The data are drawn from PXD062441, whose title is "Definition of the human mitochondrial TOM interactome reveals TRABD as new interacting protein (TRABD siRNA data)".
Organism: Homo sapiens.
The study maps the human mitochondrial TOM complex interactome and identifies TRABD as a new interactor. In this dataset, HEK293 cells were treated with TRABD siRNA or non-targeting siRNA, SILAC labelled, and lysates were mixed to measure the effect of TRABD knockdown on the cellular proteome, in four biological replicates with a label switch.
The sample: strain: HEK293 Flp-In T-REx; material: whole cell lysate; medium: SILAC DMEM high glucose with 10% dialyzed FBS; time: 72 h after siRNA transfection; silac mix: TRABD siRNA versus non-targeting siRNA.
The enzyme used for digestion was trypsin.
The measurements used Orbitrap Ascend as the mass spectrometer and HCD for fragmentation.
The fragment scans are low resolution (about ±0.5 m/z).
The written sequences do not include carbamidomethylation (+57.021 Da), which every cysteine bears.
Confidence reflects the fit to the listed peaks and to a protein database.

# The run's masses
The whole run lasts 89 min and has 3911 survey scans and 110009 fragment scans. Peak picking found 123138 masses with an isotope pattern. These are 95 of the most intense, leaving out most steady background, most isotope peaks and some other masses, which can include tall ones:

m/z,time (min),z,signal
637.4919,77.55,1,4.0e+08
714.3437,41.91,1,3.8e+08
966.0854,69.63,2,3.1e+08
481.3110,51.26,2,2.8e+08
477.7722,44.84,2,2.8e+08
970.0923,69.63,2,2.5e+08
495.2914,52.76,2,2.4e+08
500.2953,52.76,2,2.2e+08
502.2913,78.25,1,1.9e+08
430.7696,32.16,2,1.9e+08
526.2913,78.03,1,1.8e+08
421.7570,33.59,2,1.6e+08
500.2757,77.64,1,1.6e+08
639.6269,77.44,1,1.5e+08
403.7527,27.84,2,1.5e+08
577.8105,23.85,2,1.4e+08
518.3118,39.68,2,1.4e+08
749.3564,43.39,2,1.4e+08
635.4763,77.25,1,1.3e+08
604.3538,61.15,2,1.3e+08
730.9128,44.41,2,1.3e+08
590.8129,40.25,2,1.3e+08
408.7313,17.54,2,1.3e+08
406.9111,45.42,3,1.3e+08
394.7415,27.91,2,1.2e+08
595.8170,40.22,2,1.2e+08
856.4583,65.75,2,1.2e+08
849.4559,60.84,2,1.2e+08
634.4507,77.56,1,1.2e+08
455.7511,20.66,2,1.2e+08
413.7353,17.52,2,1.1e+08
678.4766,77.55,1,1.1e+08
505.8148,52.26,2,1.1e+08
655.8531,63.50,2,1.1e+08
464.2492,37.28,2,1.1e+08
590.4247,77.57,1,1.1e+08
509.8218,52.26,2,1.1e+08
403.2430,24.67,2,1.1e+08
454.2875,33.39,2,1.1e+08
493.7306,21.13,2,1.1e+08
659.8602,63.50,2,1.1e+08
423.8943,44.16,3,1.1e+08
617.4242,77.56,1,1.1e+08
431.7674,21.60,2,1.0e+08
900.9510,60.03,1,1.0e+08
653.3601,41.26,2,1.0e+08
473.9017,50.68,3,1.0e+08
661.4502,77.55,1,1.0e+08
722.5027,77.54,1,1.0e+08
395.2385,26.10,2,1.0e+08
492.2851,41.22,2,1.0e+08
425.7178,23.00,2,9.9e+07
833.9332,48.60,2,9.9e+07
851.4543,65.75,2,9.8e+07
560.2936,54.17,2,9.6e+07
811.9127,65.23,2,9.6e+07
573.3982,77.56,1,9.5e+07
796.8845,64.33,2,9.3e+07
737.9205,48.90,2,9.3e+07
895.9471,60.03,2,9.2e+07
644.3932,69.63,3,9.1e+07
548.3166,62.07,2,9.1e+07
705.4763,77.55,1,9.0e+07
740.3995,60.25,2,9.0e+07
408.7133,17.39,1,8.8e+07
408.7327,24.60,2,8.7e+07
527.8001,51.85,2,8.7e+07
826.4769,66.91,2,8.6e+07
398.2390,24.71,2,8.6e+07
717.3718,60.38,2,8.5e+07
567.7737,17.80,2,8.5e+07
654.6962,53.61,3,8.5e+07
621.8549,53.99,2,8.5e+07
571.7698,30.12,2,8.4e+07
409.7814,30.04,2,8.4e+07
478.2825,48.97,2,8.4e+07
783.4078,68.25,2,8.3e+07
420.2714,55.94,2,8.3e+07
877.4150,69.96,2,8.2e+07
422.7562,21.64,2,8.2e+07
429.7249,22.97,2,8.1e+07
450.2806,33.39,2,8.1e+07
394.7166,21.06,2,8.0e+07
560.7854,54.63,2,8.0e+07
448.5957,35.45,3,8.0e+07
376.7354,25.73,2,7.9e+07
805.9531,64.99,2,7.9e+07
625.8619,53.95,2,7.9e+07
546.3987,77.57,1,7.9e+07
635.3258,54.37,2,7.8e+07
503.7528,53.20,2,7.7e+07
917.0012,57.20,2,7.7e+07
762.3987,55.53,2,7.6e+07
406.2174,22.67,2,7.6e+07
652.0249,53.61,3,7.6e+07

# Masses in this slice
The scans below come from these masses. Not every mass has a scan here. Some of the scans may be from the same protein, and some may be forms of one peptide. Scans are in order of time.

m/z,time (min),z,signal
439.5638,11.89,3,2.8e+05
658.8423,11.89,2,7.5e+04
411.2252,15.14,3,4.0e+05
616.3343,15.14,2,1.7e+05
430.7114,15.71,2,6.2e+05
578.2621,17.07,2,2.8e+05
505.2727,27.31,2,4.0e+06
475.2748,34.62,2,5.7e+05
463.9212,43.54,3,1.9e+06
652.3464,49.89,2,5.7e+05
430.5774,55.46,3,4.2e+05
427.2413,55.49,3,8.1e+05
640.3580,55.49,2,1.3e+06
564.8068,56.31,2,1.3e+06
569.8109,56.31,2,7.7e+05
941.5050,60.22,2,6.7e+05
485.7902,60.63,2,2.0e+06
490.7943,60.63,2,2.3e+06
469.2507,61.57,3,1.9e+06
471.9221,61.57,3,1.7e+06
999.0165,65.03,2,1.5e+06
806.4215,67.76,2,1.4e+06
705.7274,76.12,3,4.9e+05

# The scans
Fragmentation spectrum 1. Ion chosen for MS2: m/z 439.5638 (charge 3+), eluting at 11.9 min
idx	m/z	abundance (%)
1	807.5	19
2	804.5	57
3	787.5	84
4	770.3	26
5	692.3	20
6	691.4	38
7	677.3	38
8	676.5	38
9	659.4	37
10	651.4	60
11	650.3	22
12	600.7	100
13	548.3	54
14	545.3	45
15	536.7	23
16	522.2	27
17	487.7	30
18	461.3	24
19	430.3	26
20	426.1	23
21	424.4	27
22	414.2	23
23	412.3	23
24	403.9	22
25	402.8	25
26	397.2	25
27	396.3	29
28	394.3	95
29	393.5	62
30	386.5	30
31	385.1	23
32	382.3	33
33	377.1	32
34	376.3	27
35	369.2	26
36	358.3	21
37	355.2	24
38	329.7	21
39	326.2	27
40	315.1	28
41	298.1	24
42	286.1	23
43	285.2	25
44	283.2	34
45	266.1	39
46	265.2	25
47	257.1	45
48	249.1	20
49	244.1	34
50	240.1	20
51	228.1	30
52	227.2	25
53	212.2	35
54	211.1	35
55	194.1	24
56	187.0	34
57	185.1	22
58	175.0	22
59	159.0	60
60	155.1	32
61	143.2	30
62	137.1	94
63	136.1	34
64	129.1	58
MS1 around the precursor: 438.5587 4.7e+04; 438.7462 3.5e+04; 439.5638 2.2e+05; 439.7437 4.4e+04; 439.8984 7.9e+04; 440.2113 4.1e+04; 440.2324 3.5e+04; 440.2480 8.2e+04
Ranking: {"VQDAVQQHQQK(+8)": "confident"}
Matched peaks: {"155.1": "y1", "283.2": "y2", "548.3": "y4", "676.5": "y5", "804.5": "y6", "402.8": "y6++", "487.7": "y8++", "545.3": "y9++", "228.1": "b2", "414.2": "b4", "257.1": "b5++", "137.1": "y1-H2O", "265.2": "y2-H2O", "326.2": "b3-NH3", "396.3": "b4-H2O", "376.3": "b7-H2O++"}

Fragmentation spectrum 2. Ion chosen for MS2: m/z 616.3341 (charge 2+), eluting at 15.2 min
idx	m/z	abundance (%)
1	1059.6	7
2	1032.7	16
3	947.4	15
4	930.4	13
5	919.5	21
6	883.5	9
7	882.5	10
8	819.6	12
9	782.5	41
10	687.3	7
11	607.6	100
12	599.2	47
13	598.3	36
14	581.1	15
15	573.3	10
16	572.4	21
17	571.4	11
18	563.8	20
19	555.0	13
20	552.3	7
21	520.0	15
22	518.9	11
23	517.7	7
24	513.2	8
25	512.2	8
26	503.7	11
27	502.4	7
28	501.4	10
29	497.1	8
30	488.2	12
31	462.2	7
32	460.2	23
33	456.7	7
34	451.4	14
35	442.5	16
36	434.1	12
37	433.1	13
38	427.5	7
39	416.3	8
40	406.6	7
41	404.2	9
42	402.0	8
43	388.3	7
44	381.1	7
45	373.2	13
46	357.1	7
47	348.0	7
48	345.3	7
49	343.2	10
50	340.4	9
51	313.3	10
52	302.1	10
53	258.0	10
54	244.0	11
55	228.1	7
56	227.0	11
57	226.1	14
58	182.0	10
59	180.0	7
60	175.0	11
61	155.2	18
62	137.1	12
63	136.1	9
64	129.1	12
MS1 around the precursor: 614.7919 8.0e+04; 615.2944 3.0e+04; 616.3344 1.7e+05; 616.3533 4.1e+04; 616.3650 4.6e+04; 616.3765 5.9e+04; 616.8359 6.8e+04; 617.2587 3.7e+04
Ranking: {"QALHSGQNQLK(+8)": "confident"}
Matched peaks: {"155.2": "y1", "782.5": "y7", "919.5": "y8", "1032.7": "y9", "552.3": "y10++", "313.3": "b3", "137.1": "y1-H2O", "182.0": "b2-H2O", "947.4": "b9-NH3", "1059.6": "b10-H2O", "607.6": "prec-H2O++"}

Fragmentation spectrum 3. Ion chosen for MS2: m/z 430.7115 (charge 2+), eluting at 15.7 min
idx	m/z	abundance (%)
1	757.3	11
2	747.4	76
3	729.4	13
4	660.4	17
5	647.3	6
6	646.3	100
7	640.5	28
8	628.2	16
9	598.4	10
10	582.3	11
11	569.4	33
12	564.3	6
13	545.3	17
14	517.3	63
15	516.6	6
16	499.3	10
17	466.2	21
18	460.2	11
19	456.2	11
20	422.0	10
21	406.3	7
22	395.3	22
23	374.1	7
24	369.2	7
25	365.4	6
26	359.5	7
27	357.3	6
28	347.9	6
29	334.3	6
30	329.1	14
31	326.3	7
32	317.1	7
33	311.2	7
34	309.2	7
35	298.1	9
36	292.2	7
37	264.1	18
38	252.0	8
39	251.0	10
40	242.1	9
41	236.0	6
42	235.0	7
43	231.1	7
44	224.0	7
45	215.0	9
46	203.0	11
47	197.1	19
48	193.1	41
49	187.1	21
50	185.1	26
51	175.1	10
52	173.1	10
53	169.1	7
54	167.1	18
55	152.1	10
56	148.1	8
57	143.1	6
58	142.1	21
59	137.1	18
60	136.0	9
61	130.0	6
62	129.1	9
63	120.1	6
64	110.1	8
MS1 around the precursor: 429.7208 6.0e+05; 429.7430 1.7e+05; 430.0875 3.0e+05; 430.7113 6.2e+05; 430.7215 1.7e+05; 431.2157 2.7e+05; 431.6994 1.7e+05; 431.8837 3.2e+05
Ranking: {"LTEGMSGR(+10)": "confident"}
Matched peaks: {"185.1": "y1", "242.1": "y2", "329.1": "y3", "460.2": "y4", "517.3": "y5", "646.3": "y6", "747.4": "y7", "215.0": "b2", "167.1": "y1-H2O", "311.2": "y3-H2O", "499.3": "y5-H2O", "197.1": "b2-H2O", "326.3": "b3-H2O", "187.1": "a2", "422.0": "prec-H2O++", "647.3": "y6 13C"}

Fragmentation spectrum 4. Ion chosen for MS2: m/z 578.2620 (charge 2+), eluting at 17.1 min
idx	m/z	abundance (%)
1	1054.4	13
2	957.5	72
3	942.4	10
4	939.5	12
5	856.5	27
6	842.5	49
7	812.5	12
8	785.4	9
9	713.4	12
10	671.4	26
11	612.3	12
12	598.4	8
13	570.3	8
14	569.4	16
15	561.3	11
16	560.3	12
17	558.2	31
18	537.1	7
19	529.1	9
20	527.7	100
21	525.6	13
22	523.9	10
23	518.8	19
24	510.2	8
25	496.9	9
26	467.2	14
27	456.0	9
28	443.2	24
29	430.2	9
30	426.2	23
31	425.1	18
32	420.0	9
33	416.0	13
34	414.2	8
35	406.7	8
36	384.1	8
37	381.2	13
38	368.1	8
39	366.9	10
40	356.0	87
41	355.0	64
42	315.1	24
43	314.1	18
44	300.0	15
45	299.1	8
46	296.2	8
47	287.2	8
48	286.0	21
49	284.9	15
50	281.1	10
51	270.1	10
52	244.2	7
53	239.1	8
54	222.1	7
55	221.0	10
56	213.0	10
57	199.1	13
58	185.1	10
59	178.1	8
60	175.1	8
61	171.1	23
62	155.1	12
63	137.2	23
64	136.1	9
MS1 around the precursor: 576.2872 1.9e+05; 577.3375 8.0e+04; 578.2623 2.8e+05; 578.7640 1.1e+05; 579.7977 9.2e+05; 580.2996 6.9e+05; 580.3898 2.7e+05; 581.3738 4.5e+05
Ranking: {"TPDGNLDQCK(+8)": "confident"}
Matched peaks: {"155.1": "y1", "315.1": "y2", "443.2": "y3", "558.2": "y4", "671.4": "y5", "785.4": "y6", "842.5": "y7", "957.5": "y8", "1054.4": "y9", "527.7": "y9++", "199.1": "b2", "314.1": "b3", "598.4": "b6", "713.4": "b7", "137.2": "y1-H2O", "425.1": "y3-H2O", "426.2": "y3-NH3", "384.1": "y6-H2O++", "467.2": "b5-H2O", "171.1": "a2", "569.4": "prec-H2O++"}

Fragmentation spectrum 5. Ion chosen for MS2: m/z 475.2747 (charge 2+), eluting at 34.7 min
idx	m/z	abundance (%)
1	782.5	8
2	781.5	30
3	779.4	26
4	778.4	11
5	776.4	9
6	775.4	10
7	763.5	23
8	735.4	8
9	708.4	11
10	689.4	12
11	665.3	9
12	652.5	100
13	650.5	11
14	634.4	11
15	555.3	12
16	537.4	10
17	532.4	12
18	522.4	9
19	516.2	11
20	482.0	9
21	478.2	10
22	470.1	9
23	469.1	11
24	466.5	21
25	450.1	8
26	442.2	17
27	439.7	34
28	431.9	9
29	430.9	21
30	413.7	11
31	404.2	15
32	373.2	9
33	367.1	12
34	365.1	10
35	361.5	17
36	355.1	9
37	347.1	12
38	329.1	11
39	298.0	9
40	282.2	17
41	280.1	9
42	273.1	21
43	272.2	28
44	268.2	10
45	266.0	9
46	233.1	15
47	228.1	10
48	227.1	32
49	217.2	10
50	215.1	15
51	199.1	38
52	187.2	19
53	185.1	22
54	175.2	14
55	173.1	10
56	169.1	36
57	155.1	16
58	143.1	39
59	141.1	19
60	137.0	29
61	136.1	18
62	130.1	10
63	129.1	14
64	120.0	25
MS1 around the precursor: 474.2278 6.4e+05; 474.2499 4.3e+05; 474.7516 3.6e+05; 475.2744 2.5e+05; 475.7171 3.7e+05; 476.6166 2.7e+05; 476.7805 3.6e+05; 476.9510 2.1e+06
Ranking: {"APEPLSSLK(+8)": "confident"}
Matched peaks: {"155.1": "y1", "268.2": "y2", "355.1": "y3", "442.2": "y4", "555.3": "y5", "652.5": "y6", "781.5": "y7", "439.7": "y8++", "169.1": "b2", "537.4": "y5-H2O", "634.4": "y6-H2O", "280.1": "b3-H2O", "141.1": "a2", "466.5": "prec-H2O++", "782.5": "y7 13C"}

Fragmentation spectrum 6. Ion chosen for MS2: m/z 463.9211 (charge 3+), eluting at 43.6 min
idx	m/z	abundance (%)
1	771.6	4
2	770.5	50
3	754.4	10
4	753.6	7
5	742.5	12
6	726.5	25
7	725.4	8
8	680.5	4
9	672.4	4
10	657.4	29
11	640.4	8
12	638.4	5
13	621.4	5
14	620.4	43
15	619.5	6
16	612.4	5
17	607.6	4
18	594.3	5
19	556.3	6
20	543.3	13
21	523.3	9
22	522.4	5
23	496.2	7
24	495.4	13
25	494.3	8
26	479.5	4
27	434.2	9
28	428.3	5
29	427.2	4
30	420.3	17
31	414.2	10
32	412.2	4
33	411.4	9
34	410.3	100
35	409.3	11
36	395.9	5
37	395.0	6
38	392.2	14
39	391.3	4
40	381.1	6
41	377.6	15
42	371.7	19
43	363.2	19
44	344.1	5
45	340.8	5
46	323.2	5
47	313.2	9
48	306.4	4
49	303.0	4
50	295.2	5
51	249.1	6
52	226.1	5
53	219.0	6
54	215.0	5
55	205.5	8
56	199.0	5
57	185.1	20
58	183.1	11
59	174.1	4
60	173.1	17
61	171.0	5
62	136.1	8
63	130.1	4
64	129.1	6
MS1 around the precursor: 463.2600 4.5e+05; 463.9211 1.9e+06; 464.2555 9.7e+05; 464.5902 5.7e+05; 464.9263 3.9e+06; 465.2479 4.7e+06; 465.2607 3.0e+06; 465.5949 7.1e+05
Ranking: {"YLHENLPIPQR(+10)": "confident"}
Matched peaks: {"185.1": "y1", "313.2": "y2", "410.3": "y3", "523.3": "y4", "620.4": "y5", "414.2": "b3", "543.3": "b4", "657.4": "b5", "770.5": "b6", "434.2": "b7++", "295.2": "y2-H2O", "392.2": "y3-H2O", "136.1": "immonium Y", "411.4": "y3 13C", "621.4": "y5 13C", "771.6": "b6 13C"}

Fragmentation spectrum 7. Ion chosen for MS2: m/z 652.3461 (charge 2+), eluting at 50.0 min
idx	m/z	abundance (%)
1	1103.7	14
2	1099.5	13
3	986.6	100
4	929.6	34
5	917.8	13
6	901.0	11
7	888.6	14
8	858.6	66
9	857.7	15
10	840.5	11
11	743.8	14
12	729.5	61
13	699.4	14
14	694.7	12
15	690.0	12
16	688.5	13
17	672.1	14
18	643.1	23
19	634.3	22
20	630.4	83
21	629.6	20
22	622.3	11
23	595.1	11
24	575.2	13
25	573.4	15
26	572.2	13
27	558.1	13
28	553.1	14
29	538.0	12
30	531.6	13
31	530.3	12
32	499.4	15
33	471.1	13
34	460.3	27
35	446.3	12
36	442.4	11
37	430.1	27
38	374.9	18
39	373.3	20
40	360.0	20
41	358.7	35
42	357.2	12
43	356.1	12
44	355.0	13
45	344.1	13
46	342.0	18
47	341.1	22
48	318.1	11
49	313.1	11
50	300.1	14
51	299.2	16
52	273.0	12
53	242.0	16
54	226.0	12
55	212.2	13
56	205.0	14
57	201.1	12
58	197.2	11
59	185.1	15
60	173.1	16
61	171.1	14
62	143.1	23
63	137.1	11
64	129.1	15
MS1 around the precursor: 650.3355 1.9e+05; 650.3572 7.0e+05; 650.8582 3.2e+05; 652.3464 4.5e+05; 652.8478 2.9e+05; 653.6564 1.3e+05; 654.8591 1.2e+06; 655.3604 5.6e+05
Ranking: {"FGLGAEVGISTSR(+10)": "confident"}
Matched peaks: {"185.1": "y1", "373.3": "y3", "460.3": "y4", "573.4": "y5", "630.4": "y6", "729.5": "y7", "858.6": "y8", "929.6": "y9", "986.6": "y10", "205.0": "b2", "318.1": "b3", "446.3": "b5", "840.5": "y8-H2O", "357.2": "b4-H2O"}

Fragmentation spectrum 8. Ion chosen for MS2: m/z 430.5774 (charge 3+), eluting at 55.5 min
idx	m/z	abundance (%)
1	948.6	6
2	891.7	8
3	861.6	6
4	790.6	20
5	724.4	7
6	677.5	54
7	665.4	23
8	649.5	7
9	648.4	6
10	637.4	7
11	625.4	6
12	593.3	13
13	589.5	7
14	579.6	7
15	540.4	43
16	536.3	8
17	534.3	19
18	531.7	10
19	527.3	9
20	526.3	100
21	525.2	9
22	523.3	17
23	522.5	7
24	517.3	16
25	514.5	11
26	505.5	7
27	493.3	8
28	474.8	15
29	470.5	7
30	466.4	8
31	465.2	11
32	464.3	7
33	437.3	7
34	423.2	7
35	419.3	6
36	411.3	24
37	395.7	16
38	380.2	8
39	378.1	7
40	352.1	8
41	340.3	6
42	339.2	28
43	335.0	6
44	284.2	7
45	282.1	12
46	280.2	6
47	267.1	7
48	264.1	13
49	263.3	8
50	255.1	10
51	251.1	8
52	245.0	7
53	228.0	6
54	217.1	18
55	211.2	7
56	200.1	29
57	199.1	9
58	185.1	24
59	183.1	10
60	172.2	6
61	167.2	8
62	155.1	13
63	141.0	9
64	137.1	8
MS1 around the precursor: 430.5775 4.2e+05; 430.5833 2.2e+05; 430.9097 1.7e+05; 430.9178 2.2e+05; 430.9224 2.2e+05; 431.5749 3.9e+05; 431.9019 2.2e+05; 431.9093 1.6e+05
Ranking: {"NLNGTLHELLR(+10)": "confident"}
Matched peaks: {"185.1": "y1", "411.3": "y3", "540.4": "y4", "677.5": "y5", "339.2": "y5++", "790.6": "y6", "395.7": "y6++", "891.7": "y7", "948.6": "y8", "474.8": "y8++", "531.7": "y9++", "228.0": "b2", "167.2": "y1-H2O", "211.2": "b2-NH3", "200.1": "a2 or b4++"}

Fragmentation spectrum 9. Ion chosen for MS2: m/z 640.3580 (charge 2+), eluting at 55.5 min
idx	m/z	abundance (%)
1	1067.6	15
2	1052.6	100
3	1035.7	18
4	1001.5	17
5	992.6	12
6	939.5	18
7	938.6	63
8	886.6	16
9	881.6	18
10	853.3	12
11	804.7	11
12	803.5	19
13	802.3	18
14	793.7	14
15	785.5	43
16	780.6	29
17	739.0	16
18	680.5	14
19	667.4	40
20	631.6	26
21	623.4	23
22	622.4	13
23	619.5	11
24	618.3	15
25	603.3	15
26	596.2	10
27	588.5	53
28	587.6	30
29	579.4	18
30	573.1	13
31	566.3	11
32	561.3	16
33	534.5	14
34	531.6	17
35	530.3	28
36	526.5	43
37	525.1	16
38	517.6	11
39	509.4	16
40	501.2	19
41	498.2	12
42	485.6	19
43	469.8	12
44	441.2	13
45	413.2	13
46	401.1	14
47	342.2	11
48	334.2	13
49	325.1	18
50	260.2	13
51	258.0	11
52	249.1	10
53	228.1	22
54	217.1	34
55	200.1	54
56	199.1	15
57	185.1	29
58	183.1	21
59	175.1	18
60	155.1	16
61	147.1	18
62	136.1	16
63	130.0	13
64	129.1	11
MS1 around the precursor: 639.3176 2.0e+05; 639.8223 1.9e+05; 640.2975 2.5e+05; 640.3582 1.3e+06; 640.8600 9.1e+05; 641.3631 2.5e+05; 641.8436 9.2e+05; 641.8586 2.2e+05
Compared with scan 8, the neutral mass is about 10.01 Da lighter. The peaks in common include scan 8's b2. Shifted by that mass, divided by the ion's charge: scan 8's y1 to 175.1, y4 to 530.3, y5 to 667.4, y5++ to 334.2, y6 to 780.6.
Ranking: {"NLNGTLHELLR": "confident"}
Matched peaks: {"175.1": "y1", "530.3": "y4", "667.4": "y5", "334.2": "y5++", "780.6": "y6", "881.6": "y7", "938.6": "y8", "469.8": "y8++", "1052.6": "y9", "228.1": "b2", "342.2": "b3", "992.6": "b9", "325.1": "b3-NH3", "200.1": "a2", "631.6": "prec-H2O++", "939.5": "y8 13C"}

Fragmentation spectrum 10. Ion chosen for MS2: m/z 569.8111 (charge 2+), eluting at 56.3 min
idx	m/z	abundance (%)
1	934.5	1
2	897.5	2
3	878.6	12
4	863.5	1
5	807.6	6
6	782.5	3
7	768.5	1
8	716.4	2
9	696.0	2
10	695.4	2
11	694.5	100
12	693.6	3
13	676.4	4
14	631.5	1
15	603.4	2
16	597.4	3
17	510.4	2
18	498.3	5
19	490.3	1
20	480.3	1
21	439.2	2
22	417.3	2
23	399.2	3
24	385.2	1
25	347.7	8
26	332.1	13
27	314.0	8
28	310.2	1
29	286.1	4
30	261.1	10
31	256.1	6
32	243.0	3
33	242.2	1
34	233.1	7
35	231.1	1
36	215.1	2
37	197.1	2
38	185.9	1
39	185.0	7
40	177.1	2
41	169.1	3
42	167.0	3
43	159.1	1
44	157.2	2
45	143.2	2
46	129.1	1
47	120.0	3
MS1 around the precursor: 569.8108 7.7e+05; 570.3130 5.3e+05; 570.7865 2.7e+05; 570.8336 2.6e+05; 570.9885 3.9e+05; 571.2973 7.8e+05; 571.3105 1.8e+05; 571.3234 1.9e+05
Ranking: {"EMAIPVLEAR(+10)": "confident"}
Matched peaks: {"185.0": "y1", "256.1": "y2", "498.3": "y4", "597.4": "y5", "694.5": "y6", "347.7": "y6++", "807.6": "y7", "878.6": "y8", "261.1": "b2", "332.1": "b3", "167.0": "y1-H2O", "676.4": "y6-H2O", "243.0": "b2-H2O", "314.0": "b3-H2O", "233.1": "a2", "695.4": "y6 13C"}

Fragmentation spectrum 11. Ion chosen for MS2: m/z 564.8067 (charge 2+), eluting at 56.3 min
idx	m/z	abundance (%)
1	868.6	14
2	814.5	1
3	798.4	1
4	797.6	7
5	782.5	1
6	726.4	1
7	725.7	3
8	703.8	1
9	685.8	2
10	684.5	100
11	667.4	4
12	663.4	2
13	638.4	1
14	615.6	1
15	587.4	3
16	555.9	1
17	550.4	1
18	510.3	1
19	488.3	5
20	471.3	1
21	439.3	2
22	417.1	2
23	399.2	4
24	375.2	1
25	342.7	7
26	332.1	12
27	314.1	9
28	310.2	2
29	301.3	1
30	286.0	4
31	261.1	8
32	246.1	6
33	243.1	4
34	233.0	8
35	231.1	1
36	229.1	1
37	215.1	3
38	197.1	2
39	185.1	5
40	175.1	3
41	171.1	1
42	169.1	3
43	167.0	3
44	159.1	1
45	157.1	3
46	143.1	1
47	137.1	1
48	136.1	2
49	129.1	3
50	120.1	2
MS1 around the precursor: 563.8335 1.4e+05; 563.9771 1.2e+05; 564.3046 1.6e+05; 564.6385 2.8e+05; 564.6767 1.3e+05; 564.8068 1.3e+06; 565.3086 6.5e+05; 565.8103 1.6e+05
Relative to scan 10, this peptide measures about 10.01 Da lighter. The peaks in common include that scan's b2 and b3. Moved by the same mass: that scan's y1 to 175.1, y2 to 246.1, y4 to 488.3, y5 to 587.4, y6 to 684.5.
Ranking: {"EMAIPVLEAR": "confident"}
Matched peaks: {"175.1": "y1", "246.1": "y2", "488.3": "y4", "587.4": "y5", "684.5": "y6", "342.7": "y6++", "797.6": "y7", "399.2": "y7++", "868.6": "y8", "261.1": "b2", "332.1": "b3", "157.1": "y1-H2O", "667.4": "y6-NH3", "243.1": "b2-H2O", "314.1": "b3-H2O", "233.0": "a2", "798.4": "y7 13C"}

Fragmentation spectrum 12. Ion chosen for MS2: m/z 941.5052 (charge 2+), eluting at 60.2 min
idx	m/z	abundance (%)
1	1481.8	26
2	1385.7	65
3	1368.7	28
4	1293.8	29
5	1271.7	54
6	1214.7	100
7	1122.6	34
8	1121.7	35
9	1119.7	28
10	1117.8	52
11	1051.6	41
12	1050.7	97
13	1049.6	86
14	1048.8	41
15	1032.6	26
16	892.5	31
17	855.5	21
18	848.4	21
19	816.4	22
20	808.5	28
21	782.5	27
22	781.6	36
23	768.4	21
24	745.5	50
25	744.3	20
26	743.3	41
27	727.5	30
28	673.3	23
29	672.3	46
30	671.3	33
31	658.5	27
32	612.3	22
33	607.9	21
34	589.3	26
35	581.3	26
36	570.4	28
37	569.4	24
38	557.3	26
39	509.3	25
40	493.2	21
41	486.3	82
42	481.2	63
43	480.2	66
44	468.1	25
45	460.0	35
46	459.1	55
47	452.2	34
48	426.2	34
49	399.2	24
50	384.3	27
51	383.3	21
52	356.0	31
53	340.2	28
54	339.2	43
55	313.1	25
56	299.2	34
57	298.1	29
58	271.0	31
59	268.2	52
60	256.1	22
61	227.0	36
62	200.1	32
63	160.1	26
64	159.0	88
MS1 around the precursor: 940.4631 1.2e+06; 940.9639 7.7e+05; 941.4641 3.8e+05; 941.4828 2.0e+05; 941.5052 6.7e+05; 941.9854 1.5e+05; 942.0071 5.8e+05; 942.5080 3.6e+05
Ranking: {"AAGALLNGPPQFSTAPEIK": "confident"}
Matched peaks: {"486.3": "y4", "557.3": "y5", "658.5": "y6", "745.5": "y7", "892.5": "y8", "1117.8": "y10", "1214.7": "y11", "607.9": "y11++", "1271.7": "y12", "1385.7": "y13", "200.1": "b3", "384.3": "b5", "727.5": "y7-H2O", "1368.7": "y13-NH3", "1481.8": "y14-NH3", "1119.7": "b12-H2O"}

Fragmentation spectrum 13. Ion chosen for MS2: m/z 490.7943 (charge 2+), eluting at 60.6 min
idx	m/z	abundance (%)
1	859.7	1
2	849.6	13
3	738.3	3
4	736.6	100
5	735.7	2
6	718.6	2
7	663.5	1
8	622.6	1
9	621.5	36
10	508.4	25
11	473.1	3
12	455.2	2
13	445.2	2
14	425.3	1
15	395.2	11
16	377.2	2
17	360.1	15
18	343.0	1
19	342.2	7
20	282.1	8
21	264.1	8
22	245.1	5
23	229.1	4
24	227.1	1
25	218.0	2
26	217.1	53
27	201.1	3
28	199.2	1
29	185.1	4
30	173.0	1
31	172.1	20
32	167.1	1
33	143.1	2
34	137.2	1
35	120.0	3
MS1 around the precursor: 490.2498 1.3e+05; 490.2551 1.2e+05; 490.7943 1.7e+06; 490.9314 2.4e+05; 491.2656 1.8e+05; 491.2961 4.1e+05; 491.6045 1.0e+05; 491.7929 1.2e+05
Ranking: {"MIDLIIPR(+10)": "confident"}
Matched peaks: {"185.1": "y1", "282.1": "y2", "395.2": "y3", "508.4": "y4", "621.5": "y5", "736.6": "y6", "849.6": "y7", "245.1": "b2", "360.1": "b3", "473.1": "b4", "264.1": "y2-H2O", "377.2": "y3-H2O", "342.2": "b3-H2O", "217.1": "a2", "622.6": "y5 13C"}

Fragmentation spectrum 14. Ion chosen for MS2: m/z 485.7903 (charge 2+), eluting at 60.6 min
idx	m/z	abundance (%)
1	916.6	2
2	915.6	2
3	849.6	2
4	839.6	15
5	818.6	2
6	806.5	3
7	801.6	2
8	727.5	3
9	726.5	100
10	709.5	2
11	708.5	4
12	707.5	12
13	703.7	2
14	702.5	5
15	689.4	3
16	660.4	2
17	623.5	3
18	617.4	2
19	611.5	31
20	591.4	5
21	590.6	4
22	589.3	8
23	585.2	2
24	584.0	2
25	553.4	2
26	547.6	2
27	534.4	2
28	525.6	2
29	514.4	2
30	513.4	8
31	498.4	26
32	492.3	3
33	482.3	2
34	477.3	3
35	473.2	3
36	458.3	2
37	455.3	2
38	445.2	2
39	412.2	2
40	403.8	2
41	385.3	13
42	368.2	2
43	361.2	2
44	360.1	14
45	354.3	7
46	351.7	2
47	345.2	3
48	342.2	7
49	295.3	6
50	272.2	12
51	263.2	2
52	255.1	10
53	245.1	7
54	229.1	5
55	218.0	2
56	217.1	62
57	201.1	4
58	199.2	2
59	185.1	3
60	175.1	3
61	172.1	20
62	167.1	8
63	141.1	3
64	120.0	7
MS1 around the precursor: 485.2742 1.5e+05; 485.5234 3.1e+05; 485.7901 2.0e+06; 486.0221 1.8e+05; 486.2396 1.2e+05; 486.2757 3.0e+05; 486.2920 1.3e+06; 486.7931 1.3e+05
Compared with scan 13, this peptide measures about 10.01 Da lighter. The peaks in common include that scan's b2, b3 and b4. Shifted by that mass: scan 13's y1 to 175.1, y2 to 272.2, y3 to 385.3, y4 to 498.4, y5 to 611.5.
Ranking: {"MIDLIIPR": "confident"}
Matched peaks: {"175.1": "y1", "272.2": "y2", "385.3": "y3", "498.4": "y4", "611.5": "y5", "726.5": "y6", "839.6": "y7", "245.1": "b2", "360.1": "b3", "473.2": "b4", "255.1": "y2-NH3", "368.2": "y3-NH3", "342.2": "b3-H2O", "455.3": "b4-H2O", "217.1": "a2", "361.2": "b3 13C", "727.5": "y6 13C"}

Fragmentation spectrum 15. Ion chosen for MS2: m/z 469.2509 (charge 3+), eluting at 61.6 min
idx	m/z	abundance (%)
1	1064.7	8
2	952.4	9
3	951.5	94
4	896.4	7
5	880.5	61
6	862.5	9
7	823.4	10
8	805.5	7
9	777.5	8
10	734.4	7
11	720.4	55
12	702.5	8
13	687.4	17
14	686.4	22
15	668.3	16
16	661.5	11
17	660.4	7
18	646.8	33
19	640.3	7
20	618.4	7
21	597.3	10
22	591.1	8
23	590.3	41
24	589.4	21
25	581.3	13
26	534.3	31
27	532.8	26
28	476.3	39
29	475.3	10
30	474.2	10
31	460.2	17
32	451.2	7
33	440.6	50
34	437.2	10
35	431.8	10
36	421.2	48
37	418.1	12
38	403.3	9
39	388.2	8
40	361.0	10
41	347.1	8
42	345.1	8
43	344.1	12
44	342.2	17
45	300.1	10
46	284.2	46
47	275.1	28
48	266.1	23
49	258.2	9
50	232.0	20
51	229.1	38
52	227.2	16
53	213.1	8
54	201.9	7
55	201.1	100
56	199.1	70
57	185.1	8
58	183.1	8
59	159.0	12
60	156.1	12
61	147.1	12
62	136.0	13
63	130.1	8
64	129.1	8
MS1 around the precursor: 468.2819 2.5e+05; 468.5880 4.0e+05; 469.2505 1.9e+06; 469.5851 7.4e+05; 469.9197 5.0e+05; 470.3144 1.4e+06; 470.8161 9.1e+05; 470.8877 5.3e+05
Ranking: {"LLDIACWIHHK": "confident"}
Matched peaks: {"147.1": "y1", "284.2": "y2", "421.2": "y3", "534.3": "y4", "720.4": "y5", "361.0": "y5++", "880.5": "y6", "440.6": "y6++", "951.5": "y7", "476.3": "y7++", "1064.7": "y8", "532.8": "y8++", "590.3": "y9++", "646.8": "y10++", "227.2": "b2", "342.2": "b3", "686.4": "b6", "129.1": "y1-H2O", "130.1": "y1-NH3", "266.1": "y2-H2O", "403.3": "y3-H2O", "581.3": "y9-H2O++", "668.3": "b6-H2O", "199.1": "a2", "431.8": "y10+++ or y6-H2O++", "159.0": "immonium W", "952.4": "y7 13C"}

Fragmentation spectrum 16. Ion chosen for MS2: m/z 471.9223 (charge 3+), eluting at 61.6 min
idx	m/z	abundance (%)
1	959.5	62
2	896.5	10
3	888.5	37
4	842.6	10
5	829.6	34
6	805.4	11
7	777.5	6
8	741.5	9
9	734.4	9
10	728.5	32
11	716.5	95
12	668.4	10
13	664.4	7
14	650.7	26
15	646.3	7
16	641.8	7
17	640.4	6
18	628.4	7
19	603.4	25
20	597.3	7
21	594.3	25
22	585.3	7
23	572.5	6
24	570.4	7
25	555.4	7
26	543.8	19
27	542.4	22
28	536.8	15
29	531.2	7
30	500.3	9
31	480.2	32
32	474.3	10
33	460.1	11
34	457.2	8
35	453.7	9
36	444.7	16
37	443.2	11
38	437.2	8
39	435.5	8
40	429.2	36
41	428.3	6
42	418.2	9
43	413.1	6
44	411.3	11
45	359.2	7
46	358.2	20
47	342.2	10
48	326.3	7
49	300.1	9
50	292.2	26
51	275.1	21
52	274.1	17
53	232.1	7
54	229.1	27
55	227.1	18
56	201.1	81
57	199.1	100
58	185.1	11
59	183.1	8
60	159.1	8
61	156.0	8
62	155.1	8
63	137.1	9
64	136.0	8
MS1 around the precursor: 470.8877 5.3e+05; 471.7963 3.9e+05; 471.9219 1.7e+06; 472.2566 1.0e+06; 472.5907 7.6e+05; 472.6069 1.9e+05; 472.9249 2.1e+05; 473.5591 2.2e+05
Against scan 15, this peptide measures about 8.01 Da heavier. Recurring here: that scan's b2 and b3. Moved by the same mass: that scan's y1 to 155.1, y2 to 292.2, y3 to 429.2, y4 to 542.4, y5 to 728.5.
Ranking: {"LLDIACWIHHK(+8)": "confident"}
Matched peaks: {"155.1": "y1", "292.2": "y2", "429.2": "y3", "542.4": "y4", "728.5": "y5", "888.5": "y6", "444.7": "y6++", "959.5": "y7", "480.2": "y7++", "536.8": "y8++", "594.3": "y9++", "227.1": "b2", "342.2": "b3", "137.1": "y1-H2O", "274.1": "y2-H2O", "275.1": "y2-NH3", "411.3": "y3-H2O", "585.3": "y9-H2O++", "668.4": "b6-H2O", "199.1": "a2", "159.1": "immonium W"}

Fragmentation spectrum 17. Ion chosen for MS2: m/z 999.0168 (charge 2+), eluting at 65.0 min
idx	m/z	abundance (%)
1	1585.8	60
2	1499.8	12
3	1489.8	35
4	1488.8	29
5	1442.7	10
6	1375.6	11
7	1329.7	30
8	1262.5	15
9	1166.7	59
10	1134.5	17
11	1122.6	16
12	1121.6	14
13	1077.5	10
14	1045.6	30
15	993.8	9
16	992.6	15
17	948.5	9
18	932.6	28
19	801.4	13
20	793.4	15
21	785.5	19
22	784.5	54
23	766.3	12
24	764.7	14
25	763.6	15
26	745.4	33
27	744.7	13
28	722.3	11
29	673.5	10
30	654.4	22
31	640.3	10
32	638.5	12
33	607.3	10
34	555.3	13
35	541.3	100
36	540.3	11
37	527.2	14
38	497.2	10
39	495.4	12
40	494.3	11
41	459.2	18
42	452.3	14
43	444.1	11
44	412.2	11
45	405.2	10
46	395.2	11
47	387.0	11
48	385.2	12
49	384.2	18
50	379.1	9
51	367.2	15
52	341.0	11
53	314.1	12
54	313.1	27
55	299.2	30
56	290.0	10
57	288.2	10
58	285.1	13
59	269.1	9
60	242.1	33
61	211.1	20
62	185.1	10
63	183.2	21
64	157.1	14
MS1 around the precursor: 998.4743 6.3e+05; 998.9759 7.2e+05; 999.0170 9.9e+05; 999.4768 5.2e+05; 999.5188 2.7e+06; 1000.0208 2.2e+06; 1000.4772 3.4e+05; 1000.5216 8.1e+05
Ranking: {"AIGAVPLIQGEYMIPCEK(+8)": "confident"}
Matched peaks: {"444.1": "y3", "541.3": "y4", "654.4": "y5", "948.5": "y7", "1077.5": "y8", "1134.5": "y9", "1262.5": "y10", "1375.6": "y11", "1488.8": "y12", "1585.8": "y13", "793.4": "y13++", "185.1": "b2", "242.1": "b3", "313.1": "b4", "412.2": "b5", "784.5": "y13-H2O++", "157.1": "a2", "384.2": "a5"}

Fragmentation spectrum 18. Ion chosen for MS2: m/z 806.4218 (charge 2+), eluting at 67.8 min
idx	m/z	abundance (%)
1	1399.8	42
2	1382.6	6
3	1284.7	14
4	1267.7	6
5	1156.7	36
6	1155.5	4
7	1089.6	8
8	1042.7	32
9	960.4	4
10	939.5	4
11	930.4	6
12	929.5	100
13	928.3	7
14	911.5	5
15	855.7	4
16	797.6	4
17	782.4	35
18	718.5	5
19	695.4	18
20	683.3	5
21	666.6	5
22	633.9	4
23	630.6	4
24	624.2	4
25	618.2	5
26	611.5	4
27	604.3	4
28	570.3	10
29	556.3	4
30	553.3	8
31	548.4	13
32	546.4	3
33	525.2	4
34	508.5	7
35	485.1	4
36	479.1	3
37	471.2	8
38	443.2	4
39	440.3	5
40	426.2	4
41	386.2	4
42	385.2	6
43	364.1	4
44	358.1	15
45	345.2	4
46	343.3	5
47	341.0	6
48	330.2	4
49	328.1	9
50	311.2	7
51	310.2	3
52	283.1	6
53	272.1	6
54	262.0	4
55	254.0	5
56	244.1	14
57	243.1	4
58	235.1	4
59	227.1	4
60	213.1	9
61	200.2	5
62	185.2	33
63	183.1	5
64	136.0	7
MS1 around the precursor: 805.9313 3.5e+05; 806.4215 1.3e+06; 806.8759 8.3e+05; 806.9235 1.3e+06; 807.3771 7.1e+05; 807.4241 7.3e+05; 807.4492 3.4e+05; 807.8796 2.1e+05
Ranking: {"LVDQNIFSFYLSR(+10)": "confident"}
Matched peaks: {"272.1": "y2", "385.2": "y3", "548.4": "y4", "695.4": "y5", "782.4": "y6", "929.5": "y7", "1042.7": "y8", "1156.7": "y9", "1284.7": "y10", "1399.8": "y11", "213.1": "b2", "328.1": "b3", "570.3": "b5", "683.3": "b6", "911.5": "y7-H2O", "1267.7": "y10-NH3", "1382.6": "y11-NH3", "310.2": "b3-H2O", "311.2": "b3-NH3", "553.3": "b5-NH3", "185.2": "y1 or a2", "797.6": "prec-H2O++", "136.0": "immonium Y", "930.4": "y7 13C"}

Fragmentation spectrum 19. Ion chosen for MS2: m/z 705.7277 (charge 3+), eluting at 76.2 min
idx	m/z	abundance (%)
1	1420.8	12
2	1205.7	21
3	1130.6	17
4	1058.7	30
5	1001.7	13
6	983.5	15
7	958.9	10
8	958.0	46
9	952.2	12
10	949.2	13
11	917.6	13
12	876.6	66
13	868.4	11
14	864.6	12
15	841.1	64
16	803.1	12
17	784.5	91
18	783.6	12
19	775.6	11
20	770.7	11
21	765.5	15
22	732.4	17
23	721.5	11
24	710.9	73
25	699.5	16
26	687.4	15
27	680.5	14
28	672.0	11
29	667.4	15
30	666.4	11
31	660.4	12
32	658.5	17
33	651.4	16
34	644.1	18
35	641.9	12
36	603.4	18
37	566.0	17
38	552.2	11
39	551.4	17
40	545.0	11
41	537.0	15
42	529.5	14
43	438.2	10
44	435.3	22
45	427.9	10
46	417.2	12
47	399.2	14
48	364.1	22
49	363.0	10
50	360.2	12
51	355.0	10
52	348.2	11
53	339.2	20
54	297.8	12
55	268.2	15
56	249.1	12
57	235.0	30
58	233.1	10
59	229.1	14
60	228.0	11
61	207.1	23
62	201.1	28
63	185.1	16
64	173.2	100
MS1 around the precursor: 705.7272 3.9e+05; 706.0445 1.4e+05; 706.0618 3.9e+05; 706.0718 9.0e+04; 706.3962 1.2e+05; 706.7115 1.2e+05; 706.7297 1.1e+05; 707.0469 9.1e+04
Ranking: {"SLYALFSQFGHVVDIVALK(+8)": "confident"}
Matched peaks: {"268.2": "y2", "339.2": "y3", "438.2": "y4", "551.4": "y5", "666.4": "y6", "765.5": "y7", "864.6": "y8", "1001.7": "y9", "1058.7": "y10", "1205.7": "y11", "603.4": "y11++", "1420.8": "y13", "710.9": "y13++", "784.5": "y14++", "841.1": "y15++", "876.6": "y16++", "958.0": "y17++", "201.1": "b2", "364.1": "b3", "435.3": "b4", "529.5": "b9++", "658.5": "y12-H2O++", "775.6": "y14-H2O++", "949.2": "y17-H2O++", "417.2": "b4-H2O", "173.2": "a2"}

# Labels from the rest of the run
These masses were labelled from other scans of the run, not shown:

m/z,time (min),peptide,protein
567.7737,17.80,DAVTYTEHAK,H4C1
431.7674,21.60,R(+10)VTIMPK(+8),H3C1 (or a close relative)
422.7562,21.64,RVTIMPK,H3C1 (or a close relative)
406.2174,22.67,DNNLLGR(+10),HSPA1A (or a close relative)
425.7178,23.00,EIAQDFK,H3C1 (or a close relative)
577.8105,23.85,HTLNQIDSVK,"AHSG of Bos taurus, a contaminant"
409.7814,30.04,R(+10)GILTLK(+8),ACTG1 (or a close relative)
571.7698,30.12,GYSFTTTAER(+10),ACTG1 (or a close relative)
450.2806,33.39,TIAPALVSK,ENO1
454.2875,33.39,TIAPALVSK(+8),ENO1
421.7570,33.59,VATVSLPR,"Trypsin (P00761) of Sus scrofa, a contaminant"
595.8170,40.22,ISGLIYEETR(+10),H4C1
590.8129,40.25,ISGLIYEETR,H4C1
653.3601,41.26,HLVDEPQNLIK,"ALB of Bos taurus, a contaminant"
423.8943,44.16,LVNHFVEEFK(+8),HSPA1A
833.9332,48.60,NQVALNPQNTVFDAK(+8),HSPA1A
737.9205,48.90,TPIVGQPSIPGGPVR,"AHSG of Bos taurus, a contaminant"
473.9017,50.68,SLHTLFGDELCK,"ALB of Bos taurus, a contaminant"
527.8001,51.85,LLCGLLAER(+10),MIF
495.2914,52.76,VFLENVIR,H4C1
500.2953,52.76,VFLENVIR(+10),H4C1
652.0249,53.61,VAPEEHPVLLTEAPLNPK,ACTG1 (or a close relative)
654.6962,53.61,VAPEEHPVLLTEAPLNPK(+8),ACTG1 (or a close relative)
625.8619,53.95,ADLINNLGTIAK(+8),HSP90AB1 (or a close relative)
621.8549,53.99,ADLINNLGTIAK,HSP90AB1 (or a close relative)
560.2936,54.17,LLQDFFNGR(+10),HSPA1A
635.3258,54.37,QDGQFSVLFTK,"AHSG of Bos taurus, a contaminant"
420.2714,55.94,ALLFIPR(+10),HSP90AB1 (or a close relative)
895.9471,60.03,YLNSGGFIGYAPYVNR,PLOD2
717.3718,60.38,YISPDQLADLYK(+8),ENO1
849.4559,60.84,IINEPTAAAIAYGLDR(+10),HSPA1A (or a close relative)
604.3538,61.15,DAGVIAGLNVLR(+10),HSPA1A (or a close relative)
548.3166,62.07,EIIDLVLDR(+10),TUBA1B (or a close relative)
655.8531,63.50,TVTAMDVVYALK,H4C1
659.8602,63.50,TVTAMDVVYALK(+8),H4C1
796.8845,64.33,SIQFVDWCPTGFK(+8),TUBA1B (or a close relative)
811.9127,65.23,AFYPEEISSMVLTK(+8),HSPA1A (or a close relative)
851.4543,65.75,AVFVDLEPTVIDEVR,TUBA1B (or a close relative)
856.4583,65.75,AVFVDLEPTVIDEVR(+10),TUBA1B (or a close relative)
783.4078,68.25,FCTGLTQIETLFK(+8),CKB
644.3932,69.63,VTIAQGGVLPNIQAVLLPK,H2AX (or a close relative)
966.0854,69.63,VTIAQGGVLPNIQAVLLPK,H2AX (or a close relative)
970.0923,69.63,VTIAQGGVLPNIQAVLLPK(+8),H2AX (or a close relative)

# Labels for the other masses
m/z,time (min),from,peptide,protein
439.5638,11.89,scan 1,VQDAVQQHQQK(+8),ATAD3A
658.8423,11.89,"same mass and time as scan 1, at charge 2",VQDAVQQHQQK(+8),ATAD3A
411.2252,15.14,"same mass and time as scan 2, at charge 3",QALHSGQNQLK(+8),ALDH18A1
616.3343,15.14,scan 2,QALHSGQNQLK(+8),ALDH18A1
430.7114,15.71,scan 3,LTEGMSGR(+10),ATAD3A (or a close relative)
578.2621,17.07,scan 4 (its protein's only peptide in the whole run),TPDGNLDQCK(+8),SLC7A1 (rests on one peptide)
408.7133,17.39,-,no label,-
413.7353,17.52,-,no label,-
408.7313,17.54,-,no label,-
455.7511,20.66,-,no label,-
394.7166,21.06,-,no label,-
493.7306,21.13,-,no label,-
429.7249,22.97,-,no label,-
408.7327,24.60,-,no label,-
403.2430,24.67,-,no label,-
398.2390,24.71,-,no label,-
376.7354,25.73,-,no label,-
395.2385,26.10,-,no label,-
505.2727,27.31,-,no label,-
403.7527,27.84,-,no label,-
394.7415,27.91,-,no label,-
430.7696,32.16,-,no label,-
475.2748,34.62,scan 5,APEPLSSLK(+8),CNOT3
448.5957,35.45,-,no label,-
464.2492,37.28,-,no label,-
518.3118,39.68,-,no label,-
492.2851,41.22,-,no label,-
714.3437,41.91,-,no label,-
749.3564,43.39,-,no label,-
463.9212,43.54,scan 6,YLHENLPIPQR(+10),ALDH18A1
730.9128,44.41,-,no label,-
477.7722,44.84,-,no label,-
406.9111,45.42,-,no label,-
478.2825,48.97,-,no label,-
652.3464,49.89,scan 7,FGLGAEVGISTSR(+10),ALDH18A1
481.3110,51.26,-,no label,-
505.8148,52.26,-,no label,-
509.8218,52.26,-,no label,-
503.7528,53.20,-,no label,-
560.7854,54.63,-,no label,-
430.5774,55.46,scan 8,NLNGTLHELLR(+10),ALDH18A1
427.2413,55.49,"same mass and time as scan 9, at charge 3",NLNGTLHELLR,ALDH18A1
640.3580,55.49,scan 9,NLNGTLHELLR,ALDH18A1
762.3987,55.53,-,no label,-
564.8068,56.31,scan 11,EMAIPVLEAR,ALDH18A1
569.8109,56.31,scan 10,EMAIPVLEAR(+10),ALDH18A1
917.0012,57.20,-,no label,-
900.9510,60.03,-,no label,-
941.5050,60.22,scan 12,AAGALLNGPPQFSTAPEIK,CNOT3
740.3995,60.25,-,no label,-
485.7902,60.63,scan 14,MIDLIIPR,ALDH18A1
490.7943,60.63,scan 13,MIDLIIPR(+10),ALDH18A1
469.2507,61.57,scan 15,LLDIACWIHHK,CTSD
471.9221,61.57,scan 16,LLDIACWIHHK(+8),CTSD
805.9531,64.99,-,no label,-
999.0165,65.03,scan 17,AIGAVPLIQGEYMIPCEK(+8),CTSD
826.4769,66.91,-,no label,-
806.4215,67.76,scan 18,LVDQNIFSFYLSR(+10),CTSD
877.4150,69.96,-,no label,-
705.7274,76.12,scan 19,SLYALFSQFGHVVDIVALK(+8),SNRPB2
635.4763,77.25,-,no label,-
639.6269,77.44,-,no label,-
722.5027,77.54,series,"probably an ethoxylated polymer, one of a series 44.026 Da apart in neutral mass",-
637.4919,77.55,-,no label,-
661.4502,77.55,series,"probably an ethoxylated polymer, one of a series 44.026 Da apart in neutral mass",-
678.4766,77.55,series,"probably an ethoxylated polymer, one of a series 44.026 Da apart in neutral mass",-
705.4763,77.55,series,"probably an ethoxylated polymer, one of a series 44.026 Da apart in neutral mass",-
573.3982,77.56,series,"probably an ethoxylated polymer, one of a series 44.026 Da apart in neutral mass",-
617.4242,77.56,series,"probably an ethoxylated polymer, one of a series 44.026 Da apart in neutral mass",-
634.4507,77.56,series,"probably an ethoxylated polymer, one of a series 44.026 Da apart in neutral mass",-
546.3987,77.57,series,"probably an ethoxylated polymer, one of a series 44.026 Da apart in neutral mass",-
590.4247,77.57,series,"probably an ethoxylated polymer, one of a series 44.026 Da apart in neutral mass",-
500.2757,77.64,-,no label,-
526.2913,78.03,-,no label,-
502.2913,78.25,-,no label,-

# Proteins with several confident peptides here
- Scans 1 and 3: 2 peptides of ATPase family AAA domain-containing protein 3A (ATAD3A, Q9NVI7). These scans cover residues 521-528 and 558-568 of its 586 residues. 1 of the peptides could also come from a close relative.
- Scans 2, 6, 7, 8, 9, 10, 11, 13 and 14: 6 peptides of Delta-1-pyrroline-5-carboxylate synthase (ALDH18A1, P54886). These scans cover residues 139-159, 202-212, 551-558, 733-745 and 782-792 of its 795 residues.
- Scans 5 and 12: 2 peptides of CCR4-NOT transcription complex subunit 3 (CNOT3, O75175). These scans cover residues 517-544 of its 753 residues.
- Scans 15, 16, 17 and 18: 3 peptides of Cathepsin D (CTSD, P07339). These scans cover residues 112-122, 223-235 and 314-331 of its 412 residues.